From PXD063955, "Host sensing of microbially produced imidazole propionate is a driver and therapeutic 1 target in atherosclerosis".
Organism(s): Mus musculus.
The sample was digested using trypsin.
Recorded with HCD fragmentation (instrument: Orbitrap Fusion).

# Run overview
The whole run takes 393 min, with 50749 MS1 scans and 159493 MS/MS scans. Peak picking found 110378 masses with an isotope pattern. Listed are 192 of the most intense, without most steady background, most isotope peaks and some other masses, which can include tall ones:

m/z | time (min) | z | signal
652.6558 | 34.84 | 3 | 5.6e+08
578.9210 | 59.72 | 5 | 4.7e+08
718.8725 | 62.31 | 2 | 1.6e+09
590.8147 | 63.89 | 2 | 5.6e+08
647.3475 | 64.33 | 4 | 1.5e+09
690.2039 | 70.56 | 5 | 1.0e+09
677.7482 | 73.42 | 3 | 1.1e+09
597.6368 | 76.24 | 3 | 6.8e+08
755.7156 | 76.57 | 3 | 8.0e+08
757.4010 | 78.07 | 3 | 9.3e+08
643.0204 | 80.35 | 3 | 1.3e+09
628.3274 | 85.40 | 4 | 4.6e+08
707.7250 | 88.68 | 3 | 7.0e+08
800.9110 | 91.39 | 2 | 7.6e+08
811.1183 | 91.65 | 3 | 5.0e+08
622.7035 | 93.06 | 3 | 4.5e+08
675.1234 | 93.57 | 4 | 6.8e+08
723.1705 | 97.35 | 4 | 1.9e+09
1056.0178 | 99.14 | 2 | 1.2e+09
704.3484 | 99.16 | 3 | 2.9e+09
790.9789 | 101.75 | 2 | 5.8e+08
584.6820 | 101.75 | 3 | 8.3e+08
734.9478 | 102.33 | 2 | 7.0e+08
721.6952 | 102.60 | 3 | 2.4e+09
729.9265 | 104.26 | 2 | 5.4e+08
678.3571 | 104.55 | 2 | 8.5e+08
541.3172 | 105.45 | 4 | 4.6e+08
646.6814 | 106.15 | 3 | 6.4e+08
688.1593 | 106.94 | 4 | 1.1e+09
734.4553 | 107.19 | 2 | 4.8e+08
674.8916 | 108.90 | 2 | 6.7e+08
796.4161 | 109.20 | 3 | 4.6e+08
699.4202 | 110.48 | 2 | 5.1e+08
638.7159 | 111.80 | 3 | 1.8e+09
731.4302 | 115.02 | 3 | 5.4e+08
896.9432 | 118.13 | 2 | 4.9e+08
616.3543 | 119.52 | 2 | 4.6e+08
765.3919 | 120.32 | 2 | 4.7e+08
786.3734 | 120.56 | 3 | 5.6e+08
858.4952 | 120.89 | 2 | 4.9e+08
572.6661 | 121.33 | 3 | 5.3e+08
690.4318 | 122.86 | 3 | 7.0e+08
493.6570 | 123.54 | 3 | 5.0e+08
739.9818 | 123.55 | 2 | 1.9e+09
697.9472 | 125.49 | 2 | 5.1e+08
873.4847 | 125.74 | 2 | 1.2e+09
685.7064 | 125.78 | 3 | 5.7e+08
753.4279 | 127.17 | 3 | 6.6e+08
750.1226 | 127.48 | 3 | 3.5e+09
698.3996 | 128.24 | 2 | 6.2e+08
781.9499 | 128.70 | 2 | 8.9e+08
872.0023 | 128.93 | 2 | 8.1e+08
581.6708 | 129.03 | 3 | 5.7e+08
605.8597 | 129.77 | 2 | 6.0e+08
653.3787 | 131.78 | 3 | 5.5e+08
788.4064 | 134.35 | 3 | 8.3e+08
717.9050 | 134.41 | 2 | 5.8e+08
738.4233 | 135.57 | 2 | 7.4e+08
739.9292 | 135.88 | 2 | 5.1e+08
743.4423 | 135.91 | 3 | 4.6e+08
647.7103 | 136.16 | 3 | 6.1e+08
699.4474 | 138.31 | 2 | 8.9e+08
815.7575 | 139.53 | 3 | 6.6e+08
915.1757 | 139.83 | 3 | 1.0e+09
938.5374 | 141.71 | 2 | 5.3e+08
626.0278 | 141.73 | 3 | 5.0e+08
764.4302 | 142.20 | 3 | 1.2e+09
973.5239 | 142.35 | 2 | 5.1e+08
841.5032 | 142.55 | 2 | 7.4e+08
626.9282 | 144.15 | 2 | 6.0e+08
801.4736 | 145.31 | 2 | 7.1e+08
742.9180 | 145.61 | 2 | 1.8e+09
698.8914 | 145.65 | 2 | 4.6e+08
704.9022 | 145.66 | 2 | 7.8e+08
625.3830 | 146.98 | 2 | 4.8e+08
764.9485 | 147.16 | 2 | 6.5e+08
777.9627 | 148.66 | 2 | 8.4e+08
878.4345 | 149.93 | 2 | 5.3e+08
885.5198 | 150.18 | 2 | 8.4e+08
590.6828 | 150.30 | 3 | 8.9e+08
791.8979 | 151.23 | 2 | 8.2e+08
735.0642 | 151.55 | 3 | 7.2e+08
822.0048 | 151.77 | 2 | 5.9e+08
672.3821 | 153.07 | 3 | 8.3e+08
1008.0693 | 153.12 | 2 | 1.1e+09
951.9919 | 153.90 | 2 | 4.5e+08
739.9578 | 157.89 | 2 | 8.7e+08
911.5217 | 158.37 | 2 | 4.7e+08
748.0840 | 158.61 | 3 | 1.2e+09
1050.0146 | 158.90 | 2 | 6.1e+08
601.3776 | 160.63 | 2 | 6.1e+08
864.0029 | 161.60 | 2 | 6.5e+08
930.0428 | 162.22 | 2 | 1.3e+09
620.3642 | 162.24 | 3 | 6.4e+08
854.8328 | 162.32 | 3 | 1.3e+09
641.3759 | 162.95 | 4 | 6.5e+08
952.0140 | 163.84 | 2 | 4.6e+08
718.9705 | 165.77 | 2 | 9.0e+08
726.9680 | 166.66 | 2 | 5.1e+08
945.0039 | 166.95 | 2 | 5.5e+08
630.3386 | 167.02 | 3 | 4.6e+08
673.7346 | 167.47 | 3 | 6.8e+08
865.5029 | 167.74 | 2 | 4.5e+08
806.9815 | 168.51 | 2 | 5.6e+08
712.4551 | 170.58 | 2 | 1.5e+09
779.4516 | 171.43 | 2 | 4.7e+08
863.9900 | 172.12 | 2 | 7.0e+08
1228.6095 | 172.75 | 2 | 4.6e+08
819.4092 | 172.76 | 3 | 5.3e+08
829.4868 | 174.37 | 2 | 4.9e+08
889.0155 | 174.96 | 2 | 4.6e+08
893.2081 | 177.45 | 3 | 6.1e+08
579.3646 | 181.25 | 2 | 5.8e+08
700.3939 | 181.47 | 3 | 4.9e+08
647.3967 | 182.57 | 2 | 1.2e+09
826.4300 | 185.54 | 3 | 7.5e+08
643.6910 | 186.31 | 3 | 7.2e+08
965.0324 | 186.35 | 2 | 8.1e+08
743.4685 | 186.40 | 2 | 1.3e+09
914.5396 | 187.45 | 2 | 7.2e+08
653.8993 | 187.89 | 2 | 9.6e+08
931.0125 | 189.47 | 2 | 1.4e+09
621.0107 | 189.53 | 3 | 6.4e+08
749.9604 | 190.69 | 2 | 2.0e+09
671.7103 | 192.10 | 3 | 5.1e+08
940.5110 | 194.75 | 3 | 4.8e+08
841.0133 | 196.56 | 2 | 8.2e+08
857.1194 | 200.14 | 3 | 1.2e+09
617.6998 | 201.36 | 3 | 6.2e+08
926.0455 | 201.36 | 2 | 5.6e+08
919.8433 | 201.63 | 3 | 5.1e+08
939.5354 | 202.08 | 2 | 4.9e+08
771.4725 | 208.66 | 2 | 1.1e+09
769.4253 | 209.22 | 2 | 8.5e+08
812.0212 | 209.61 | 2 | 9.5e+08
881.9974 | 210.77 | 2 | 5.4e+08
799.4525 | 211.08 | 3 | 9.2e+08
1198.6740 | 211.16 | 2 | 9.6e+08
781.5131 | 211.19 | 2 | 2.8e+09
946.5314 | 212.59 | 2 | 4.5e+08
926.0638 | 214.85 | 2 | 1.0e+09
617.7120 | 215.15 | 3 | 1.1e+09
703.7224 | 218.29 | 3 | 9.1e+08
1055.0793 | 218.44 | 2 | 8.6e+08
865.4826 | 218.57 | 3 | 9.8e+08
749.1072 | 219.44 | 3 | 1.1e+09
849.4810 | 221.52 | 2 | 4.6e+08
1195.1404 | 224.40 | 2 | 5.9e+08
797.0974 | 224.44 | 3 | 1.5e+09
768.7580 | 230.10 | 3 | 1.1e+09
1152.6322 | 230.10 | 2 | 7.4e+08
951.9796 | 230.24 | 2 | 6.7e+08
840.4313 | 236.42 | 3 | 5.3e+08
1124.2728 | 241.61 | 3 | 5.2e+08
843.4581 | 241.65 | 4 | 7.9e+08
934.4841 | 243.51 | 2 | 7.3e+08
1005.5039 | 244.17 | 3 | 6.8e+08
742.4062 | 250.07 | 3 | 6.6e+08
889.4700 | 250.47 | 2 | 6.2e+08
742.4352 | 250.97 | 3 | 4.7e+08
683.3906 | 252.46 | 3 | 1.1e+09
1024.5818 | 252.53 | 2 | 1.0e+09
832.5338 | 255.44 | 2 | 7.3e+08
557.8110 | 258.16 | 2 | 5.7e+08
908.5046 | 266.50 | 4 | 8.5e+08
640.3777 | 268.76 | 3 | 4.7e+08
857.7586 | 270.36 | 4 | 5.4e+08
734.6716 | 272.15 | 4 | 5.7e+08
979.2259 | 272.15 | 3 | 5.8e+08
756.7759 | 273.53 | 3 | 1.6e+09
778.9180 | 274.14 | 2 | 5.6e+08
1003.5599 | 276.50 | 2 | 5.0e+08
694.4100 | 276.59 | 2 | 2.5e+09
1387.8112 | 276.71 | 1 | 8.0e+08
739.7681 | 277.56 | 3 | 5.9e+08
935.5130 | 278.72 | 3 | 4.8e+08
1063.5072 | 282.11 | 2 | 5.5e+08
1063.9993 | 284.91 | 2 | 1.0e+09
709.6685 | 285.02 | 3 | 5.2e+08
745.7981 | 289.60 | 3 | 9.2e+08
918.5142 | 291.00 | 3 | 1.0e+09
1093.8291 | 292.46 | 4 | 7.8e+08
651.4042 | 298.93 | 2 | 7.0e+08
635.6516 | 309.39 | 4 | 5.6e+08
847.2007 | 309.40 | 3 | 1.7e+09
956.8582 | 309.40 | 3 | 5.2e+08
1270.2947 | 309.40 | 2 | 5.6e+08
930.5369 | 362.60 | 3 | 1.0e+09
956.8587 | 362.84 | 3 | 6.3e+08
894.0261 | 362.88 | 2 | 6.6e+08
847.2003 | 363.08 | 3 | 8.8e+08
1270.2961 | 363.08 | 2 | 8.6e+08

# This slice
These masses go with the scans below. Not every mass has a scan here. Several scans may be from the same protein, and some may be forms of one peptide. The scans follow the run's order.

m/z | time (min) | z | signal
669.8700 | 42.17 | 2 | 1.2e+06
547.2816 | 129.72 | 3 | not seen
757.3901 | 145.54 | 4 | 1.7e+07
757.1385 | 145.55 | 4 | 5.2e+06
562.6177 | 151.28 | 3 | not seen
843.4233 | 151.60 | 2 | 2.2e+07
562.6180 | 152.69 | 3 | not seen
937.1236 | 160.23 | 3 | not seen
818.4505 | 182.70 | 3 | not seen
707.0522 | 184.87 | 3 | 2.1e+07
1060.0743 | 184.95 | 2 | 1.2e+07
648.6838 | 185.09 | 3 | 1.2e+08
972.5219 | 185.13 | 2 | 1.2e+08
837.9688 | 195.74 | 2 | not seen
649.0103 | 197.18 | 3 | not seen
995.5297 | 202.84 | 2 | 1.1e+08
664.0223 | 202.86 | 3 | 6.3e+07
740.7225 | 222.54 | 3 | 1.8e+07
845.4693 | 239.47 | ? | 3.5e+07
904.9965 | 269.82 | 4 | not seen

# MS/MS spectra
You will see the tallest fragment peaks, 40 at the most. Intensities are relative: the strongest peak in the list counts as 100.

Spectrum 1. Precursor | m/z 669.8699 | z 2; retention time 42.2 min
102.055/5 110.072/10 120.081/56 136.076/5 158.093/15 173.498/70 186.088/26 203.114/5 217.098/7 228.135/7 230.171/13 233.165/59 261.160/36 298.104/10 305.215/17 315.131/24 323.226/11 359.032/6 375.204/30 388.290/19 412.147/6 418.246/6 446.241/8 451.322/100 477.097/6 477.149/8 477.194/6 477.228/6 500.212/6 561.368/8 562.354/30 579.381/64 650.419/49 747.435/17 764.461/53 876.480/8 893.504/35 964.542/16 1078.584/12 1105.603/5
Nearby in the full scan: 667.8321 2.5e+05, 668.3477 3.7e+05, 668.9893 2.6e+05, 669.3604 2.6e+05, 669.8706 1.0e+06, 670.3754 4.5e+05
Fragment ions: y1 (451.322), y2 (579.381), y3 (650.419), y4 (764.461), y5 (893.504), y6 (964.542), y7 (1078.584), b2 (261.160), b3 (375.204), b4 (446.241), y2-H2O (561.368), y2-NH3 (562.354), y4-NH3 (747.435), y5-NH3 (876.480), a2 (233.165), a4 (418.246), int. NA-CO (158.093), int. NA (186.088), int. LN (228.135), int. NAE (315.131), E immonium (102.055), F immonium (120.081), intact tag (305.215)
Putative peptide: FLNAENAQK[+304.2071] (99%)
From: Ran-specific GTPase-activating protein (Ranbp1, P34022)

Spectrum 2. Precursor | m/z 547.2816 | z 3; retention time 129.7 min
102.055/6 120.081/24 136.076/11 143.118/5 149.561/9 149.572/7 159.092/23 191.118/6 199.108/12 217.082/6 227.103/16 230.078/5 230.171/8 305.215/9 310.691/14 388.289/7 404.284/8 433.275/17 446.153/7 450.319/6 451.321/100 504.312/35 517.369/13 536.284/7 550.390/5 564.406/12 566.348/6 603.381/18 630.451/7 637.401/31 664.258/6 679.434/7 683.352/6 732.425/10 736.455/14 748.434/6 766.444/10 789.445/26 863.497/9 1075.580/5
Fragment ions: y1 (451.321), y2 (637.401), y3 (766.444), y4 (863.497), b6 (664.258), y2-NH3²⁺ (310.691), y3-H2O (748.434), a2 (191.118), int. PE-CO (199.108), int. SE (217.082), int. PE (227.103), int. ND (230.078), int. SEND (446.153), E immonium (102.055), F immonium (120.081), W immonium (159.092), intact tag (305.215)
Putative peptide: FASENDLPEWK[+304.2071] (99%)
From: Ran-specific GTPase-activating protein (Ranbp1, P34022)

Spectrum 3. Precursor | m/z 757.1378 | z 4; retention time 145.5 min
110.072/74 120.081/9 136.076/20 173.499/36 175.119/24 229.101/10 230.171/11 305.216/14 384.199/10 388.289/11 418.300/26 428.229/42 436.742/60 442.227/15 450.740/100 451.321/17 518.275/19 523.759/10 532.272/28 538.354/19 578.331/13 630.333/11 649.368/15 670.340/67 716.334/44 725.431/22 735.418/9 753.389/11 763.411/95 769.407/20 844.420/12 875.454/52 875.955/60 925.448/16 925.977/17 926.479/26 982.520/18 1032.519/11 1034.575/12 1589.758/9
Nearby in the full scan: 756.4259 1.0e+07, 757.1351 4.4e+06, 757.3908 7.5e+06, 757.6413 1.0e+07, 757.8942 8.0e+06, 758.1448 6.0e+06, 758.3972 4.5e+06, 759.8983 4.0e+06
Fragment ions: no ion series assigned
Putative peptide: no confident match

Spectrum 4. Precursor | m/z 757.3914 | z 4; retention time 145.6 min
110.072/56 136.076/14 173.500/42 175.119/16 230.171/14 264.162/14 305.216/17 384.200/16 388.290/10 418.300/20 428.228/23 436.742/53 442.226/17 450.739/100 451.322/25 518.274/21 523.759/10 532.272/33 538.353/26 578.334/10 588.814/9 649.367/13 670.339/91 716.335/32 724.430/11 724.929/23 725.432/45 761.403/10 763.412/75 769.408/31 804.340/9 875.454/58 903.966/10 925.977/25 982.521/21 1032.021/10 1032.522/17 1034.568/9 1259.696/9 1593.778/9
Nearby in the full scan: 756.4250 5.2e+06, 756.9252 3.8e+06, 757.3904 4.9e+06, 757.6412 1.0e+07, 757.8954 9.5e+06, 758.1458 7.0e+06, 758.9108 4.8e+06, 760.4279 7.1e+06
Fragment ions: y1 (175.119), y7 (716.335), y11²⁺ (761.403), y13²⁺ (875.454), y14²⁺ (925.977), y15²⁺ (982.521), b1 (418.300), b2 (578.334), b3 (649.367), b4 (763.412), b5²⁺ (450.739), b6²⁺ (532.272), b7²⁺ (588.814), b5-NH3²⁺ (442.226), b6-NH3²⁺ (523.759), int. PMMELK[+304.2071] (1034.568), H immonium (110.072), Y immonium (136.076), intact tag (305.216)
Putative peptide: [+304.2071]-IC[+57.0215]ANHYITPMMELK[+304.2071]PNAGSDR (99%)
From: Ran-specific GTPase-activating protein (Ranbp1, P34022)

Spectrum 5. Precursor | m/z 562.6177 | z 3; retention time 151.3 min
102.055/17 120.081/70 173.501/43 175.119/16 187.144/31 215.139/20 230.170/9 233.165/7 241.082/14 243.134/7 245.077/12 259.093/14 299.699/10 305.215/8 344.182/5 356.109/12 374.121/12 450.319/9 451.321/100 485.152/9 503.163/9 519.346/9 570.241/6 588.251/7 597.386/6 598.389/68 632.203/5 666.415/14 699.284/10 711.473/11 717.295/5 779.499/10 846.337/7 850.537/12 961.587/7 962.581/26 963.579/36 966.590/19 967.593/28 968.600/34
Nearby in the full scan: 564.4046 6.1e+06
Fragment ions: y1 (451.321), y2 (598.389), y2²⁺ (299.699), y3 (711.473), b2 (215.139), b3 (344.182), b5 (588.251), b6 (717.295), b7 (846.337), b5-H2O (570.241), b6-H2O (699.284), a2 (187.144), int. EE-H2O (241.082), int. LE (243.134), int. ED (245.077), int. EE (259.093), int. EED-H2O (356.109), int. EED (374.121), int. EEDE (503.163), E immonium (102.055), F immonium (120.081), intact tag (305.215)
Putative peptide: TLEEDEEELFK[+304.2071] (99%)
From: Ran-specific GTPase-activating protein (Ranbp1, P34022)

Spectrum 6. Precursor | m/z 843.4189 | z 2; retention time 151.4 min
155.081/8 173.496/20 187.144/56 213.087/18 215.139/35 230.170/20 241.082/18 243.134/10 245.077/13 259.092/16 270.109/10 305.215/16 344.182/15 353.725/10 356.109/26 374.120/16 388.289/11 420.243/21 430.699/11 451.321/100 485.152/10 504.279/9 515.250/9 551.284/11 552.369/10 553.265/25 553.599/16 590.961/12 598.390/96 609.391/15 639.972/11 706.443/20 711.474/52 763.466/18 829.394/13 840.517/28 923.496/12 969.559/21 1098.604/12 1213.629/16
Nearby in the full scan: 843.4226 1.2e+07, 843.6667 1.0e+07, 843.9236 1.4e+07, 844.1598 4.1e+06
Same neutral mass as scan 5, at another charge and at about the same time. The peaks in common include scan 5's b2, b3, y1, y2 and y3.
Fragment ions: y1 (451.321), y2 (598.390), y3 (711.474), y4 (840.517), y5 (969.559), y6 (1098.604), y7 (1213.629), b2 (215.139), b3 (344.182), a2 (187.144), int. EE-H2O (241.082), int. LE (243.134), int. ED (245.077), int. EE (259.092), int. EED-H2O (356.109), int. EED (374.120), intact tag (305.215)
Putative peptide: TLEEDEEELFK[+304.2071] (90%)
From: Ran-specific GTPase-activating protein (Ranbp1, P34022)

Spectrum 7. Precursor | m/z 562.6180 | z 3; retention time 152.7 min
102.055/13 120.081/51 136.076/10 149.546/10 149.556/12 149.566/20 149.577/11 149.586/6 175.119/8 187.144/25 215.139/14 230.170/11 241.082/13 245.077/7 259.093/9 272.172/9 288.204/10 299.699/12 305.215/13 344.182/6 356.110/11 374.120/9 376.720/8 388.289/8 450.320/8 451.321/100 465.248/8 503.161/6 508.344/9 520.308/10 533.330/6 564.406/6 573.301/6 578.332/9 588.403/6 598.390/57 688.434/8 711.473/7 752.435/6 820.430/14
Same precursor as scan 5. The peaks in common include that scan's b2, b3, y1, y2, y2²⁺ and y3.
Fragment ions: y1 (451.321), y2 (598.390), y2²⁺ (299.699), y3 (711.473), b2 (215.139), b3 (344.182), a2 (187.144), int. EE-H2O (241.082), int. ED (245.077), int. EE (259.093), int. EED-H2O (356.110), int. EED (374.120), int. EEDE (503.161), E immonium (102.055), F immonium (120.081), intact tag (305.215)
Putative peptide: TLEEDEEELFK[+304.2071] (99%)
From: Ran-specific GTPase-activating protein (Ranbp1, P34022)

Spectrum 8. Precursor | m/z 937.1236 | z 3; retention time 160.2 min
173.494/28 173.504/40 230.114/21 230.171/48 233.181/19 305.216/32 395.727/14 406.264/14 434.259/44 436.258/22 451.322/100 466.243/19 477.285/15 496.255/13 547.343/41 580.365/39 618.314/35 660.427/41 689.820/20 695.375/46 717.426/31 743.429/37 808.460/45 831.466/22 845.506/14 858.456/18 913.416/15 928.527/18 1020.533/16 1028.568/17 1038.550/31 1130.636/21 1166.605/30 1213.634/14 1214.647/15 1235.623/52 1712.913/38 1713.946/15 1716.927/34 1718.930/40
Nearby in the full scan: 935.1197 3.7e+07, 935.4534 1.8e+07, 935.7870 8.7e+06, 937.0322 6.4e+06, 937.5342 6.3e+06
Fragment ions: y1 (451.322), y2 (580.365), y3 (717.426), y4 (831.466), y5²⁺ (496.255), y7 (1235.623), y7²⁺ (618.314), b1 (436.258), b4 (695.375), b5 (808.460), b7 (1038.550), b8 (1166.605), y8-NH3²⁺ (689.820), b7-H2O (1020.533), int. TQ (230.114), intact tag (305.216)
Putative peptide: [+304.2071]-MTGTLETQFTC[+57.0215]PFC[+57.0215]NHEK[+304.2071] (99%)
From: Transcription elongation factor 1 homolog (Elof1, P60003)
Probably co-isolated: [+304.2071]-ELLGQGIDYEK[+304.2071], charge 2, m/z 937.03; its peaks: b2 (547.343), b3 (660.427), y3 (743.429), b5 (845.506), y4 (858.456), y6 (1028.568), b8 (1130.636)

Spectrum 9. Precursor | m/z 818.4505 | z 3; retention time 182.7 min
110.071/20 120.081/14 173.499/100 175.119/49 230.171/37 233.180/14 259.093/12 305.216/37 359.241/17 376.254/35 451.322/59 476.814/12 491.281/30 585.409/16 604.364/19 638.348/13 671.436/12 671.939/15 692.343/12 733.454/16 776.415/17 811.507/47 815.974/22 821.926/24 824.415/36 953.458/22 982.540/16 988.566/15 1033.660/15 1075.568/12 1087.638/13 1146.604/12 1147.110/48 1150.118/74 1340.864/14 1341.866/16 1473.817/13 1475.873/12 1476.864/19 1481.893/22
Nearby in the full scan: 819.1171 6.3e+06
Fragment ions: y1 (175.119), y3 (359.241), y5 (585.409), y7 (811.507), y9 (1340.864), b1 (376.254), b2 (491.281), b3 (638.348), b5 (824.415), b6 (953.458), b9²⁺ (821.926), F immonium (120.081), intact tag (305.216), y9+i (1341.866)
Putative peptide: [+304.2071]-ADFADEC[+57.0215]PK[+304.2071]PELLAIR (99%)
From: Ran-specific GTPase-activating protein (Ranbp1, P34022)

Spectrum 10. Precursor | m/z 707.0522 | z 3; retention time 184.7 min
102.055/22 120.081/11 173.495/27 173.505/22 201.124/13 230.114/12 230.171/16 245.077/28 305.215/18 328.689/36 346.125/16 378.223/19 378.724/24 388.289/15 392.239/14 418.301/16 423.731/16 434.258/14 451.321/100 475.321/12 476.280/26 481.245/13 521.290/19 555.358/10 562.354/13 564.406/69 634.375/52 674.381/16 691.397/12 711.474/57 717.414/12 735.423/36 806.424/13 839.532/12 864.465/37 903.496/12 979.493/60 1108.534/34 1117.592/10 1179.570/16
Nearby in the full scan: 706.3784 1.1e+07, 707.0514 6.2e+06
Fragment ions: y1 (451.321), y2 (564.406), y3 (711.474), y4 (839.532), b1 (434.258), b2 (521.290), b3 (634.375), b4 (735.423), b5 (864.465), b6 (979.493), b7 (1108.534), b8 (1179.570), b4-H2O (717.414), int. SL (201.124), int. TQ (230.114), int. ED (245.077), int. TED (346.125), E immonium (102.055), F immonium (120.081), intact tag (305.215)
Putative peptide: [+304.2071]-ESLTEDEATQFLK[+304.2071] (99%)
From: Death-associated protein kinase 3 (Dapk3, O54784)

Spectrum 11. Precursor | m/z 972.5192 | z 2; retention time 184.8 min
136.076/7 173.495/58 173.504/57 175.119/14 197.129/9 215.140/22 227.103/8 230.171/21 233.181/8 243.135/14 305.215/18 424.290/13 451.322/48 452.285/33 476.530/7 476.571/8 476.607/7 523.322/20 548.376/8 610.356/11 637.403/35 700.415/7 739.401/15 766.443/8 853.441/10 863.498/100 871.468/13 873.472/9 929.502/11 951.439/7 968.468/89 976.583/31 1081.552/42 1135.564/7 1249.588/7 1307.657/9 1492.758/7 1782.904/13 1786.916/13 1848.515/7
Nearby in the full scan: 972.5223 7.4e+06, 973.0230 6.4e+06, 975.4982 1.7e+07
Against scan 2, the neutral mass is about 304.20 Da heavier. Shared peaks include that scan's y1, y2, y3 and y4. Shifted by that mass: scan 2's b6 to 968.468.
Fragment ions: y1 (451.322), y2 (637.403), y3 (766.443), y4 (863.498), y5 (976.583), y10 (1492.758), b1 (452.285), b2 (523.322), b3 (610.356), b4 (739.401), b5 (853.441), b6 (968.468), b7 (1081.552), b9 (1307.657), b6-NH3 (951.439), a1 (424.290), int. PE (227.103), intact tag (305.215)
Putative peptide: [+304.2071]-FASENDLPEWK[+304.2071] (99%)
From: Ran-specific GTPase-activating protein (Ranbp1, P34022)

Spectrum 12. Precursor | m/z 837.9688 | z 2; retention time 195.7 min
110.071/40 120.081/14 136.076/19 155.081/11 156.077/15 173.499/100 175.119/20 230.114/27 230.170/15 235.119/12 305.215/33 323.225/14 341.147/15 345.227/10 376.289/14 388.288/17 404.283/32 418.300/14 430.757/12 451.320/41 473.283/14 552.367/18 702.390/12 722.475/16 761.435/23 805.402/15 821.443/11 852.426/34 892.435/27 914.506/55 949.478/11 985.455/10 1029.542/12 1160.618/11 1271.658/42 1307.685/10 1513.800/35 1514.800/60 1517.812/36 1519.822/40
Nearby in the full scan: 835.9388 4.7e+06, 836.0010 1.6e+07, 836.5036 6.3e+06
Fragment ions: y1 (175.119), y3 (345.227), y4 (473.283), y9 (914.506), y10 (1029.542), y12 (1271.658), b1 (404.283), b4 (761.435), a1 (376.289), intact tag (305.215)
Putative peptide: [+304.2071]-VLEDVAAAEQGLR (99%)
From: Death-associated protein kinase 3 (Dapk3, O54784)

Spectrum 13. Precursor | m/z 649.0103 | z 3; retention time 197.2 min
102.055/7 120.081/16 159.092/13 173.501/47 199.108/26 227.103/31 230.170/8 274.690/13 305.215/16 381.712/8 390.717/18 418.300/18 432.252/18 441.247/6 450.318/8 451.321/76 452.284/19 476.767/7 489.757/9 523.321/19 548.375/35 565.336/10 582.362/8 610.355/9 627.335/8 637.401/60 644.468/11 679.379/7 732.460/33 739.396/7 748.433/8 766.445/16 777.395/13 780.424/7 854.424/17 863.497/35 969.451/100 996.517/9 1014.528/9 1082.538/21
Compared with scan 11, the neutral mass is about 0.99 Da heavier. Shared peaks include that scan's b1, b2, b3, b4, y1, y2, y3 and y4. Shifted by that mass: scan 11's b5 to 854.424, b6 to 969.451, b7 to 1082.538.
Fragment ions: y1 (451.321), y2 (637.401), y3 (766.445), y4 (863.497), y4²⁺ (432.252), b1 (452.284), b2 (523.321), b3 (610.355), b4 (739.396), b5 (854.424), b6 (969.451), b7 (1082.538), y3-H2O (748.433), a3 (582.362), int. PE-CO (199.108), int. PE (227.103), E immonium (102.055), F immonium (120.081), W immonium (159.092), intact tag (305.215)
Putative peptide: [+304.2071]-FASEN[+0.9840]DLPEWK[+304.2071] (99%)
From: Ran-specific GTPase-activating protein (Ranbp1, P34022)

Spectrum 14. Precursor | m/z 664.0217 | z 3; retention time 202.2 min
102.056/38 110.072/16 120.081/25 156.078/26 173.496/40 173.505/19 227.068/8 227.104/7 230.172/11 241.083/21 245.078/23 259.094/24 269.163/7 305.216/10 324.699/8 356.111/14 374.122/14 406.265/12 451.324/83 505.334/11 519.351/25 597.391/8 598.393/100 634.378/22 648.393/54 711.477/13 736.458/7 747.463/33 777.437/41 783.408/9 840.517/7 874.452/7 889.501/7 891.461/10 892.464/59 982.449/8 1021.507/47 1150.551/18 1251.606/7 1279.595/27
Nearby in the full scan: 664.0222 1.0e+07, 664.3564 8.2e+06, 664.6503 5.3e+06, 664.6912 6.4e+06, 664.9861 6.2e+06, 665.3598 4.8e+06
Against scan 7, the neutral mass is about 304.21 Da heavier. The peaks in common include that scan's y1, y2 and y3. Shifted by that mass: that scan's b2 to 519.351, b3 to 648.393.
Fragment ions: y1 (451.324), y2 (598.393), y3 (711.477), y4 (840.517), b1 (406.265), b2 (519.351), b3 (648.393), b4 (777.437), b5 (892.464), b6 (1021.507), b7 (1150.551), b8 (1279.595), b5-H2O (874.452), a8 (1251.606), int. ED-H2O (227.068), int. EE-H2O (241.083), int. ED (245.078), int. EE (259.094), int. EED-H2O (356.111), int. EED (374.122), E immonium (102.056), F immonium (120.081), intact tag (305.216)
Putative peptide: [+304.2071]-TLEEDEEELFK[+304.2071] (99%)
From: Ran-specific GTPase-activating protein (Ranbp1, P34022)

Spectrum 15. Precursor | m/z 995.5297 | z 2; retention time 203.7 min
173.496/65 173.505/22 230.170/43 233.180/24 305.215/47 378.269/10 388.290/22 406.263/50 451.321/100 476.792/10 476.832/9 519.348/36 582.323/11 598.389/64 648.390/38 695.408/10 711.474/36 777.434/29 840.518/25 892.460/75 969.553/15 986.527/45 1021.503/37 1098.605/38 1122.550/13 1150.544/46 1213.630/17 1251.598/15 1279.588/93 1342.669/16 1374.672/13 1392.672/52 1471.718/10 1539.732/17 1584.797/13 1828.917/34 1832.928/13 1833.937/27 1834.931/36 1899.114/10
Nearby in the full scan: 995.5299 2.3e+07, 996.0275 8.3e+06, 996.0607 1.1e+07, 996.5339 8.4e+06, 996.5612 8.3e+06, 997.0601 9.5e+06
The same neutral mass as scan 14, in a different charge state. The peaks in common include scan 14's b5, b6, b7, b8, y1, y2, y3 and y4.
Fragment ions: y1 (451.321), y2 (598.389), y3 (711.474), y4 (840.518), y5 (969.553), y6 (1098.605), y7 (1213.630), y8 (1342.669), y9 (1471.718), y10 (1584.797), b1 (406.263), b2 (519.348), b3 (648.390), b4 (777.434), b5 (892.460), b6 (1021.503), b7 (1150.544), b8 (1279.588), b9 (1392.672), b10 (1539.732), b9-H2O (1374.672), a1 (378.269), a7 (1122.550), a8 (1251.598), parent-H2O²⁺ (986.527), intact tag (305.215)
Putative peptide: [+304.2071]-TLEEDEEELFK[+304.2071] (99%)
From: Ran-specific GTPase-activating protein (Ranbp1, P34022)

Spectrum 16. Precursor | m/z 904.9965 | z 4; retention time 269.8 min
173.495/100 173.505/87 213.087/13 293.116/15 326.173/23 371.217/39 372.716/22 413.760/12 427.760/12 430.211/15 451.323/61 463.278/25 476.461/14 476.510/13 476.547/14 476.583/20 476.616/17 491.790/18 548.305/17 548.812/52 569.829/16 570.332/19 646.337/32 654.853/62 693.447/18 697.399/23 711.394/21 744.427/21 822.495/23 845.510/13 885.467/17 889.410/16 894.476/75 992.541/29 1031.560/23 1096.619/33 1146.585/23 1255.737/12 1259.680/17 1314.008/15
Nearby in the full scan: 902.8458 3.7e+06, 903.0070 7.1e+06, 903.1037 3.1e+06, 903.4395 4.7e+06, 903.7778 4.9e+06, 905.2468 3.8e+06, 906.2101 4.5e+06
Fragment ions: y1 (451.323), y8 (1031.560), y9 (1146.585), y10 (1259.680), y15²⁺ (894.476), y17²⁺ (992.541), b4²⁺ (371.217), b5²⁺ (427.760), b6²⁺ (463.278), b7²⁺ (491.790), b8 (1096.619), b8²⁺ (548.812), b10²⁺ (654.853), b11²⁺ (711.394), y15-H2O²⁺ (885.467), b10-NH3²⁺ (646.337), int. PD (213.087), int. PDL (326.173), int. PAFN (430.211)
Putative peptide: [+304.2071]-HIADLAGNPDLVLPVPAFNVIN[+0.9840]GGSHAGNK[+304.2071] (85%)
From: Beta-enolase (Eno3, P21550)

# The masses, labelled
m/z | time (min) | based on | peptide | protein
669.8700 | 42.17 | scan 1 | FLNAENAQK[+304.2071] | Ranbp1
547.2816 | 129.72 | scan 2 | FASENDLPEWK[+304.2071] | Ranbp1
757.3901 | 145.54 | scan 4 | [+304.2071]-IC[+57.0215]ANHYITPMMELK[+304.2071]PNAGSDR | Ranbp1
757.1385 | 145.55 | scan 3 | no label | -
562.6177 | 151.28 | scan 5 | TLEEDEEELFK[+304.2071] | Ranbp1
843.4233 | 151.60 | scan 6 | TLEEDEEELFK[+304.2071] | Ranbp1
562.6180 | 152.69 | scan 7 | TLEEDEEELFK[+304.2071] | Ranbp1
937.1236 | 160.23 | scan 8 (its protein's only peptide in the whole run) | [+304.2071]-MTGTLETQFTC[+57.0215]PFC[+57.0215]NHEK[+304.2071] | Elof1 (rests on one peptide)
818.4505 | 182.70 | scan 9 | [+304.2071]-ADFADEC[+57.0215]PK[+304.2071]PELLAIR | Ranbp1
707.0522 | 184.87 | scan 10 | [+304.2071]-ESLTEDEATQFLK[+304.2071] | Dapk3
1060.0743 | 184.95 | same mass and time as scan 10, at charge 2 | [+304.2071]-ESLTEDEATQFLK[+304.2071] | Dapk3
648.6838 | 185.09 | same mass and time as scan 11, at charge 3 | [+304.2071]-FASENDLPEWK[+304.2071] | Ranbp1
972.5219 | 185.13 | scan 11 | [+304.2071]-FASENDLPEWK[+304.2071] | Ranbp1
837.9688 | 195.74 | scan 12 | [+304.2071]-VLEDVAAAEQGLR | Dapk3
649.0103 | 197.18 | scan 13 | [+304.2071]-FASEN[+0.9840]DLPEWK[+304.2071] | Ranbp1
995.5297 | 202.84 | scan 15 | [+304.2071]-TLEEDEEELFK[+304.2071] | Ranbp1
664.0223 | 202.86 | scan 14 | [+304.2071]-TLEEDEEELFK[+304.2071] | Ranbp1
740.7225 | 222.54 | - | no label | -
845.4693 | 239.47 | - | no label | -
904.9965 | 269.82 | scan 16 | [+304.2071]-HIADLAGNPDLVLPVPAFNVIN[+0.9840]GGSHAGNK[+304.2071] | Eno3

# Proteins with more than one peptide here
- Scans 1, 2, 4, 5, 6, 7, 9, 11, 13, 14 and 15: 5 peptides of Ran-specific GTPase-activating protein (Ranbp1, P34022). These scans cover residues 40-50, 58-68, 98-118 and 126-150 of its 203 residues.
- Scans 10 and 12: 2 peptides of Death-associated protein kinase 3 (Dapk3, O54784). These scans cover residues 109-121 and 323-335 of its 448 residues.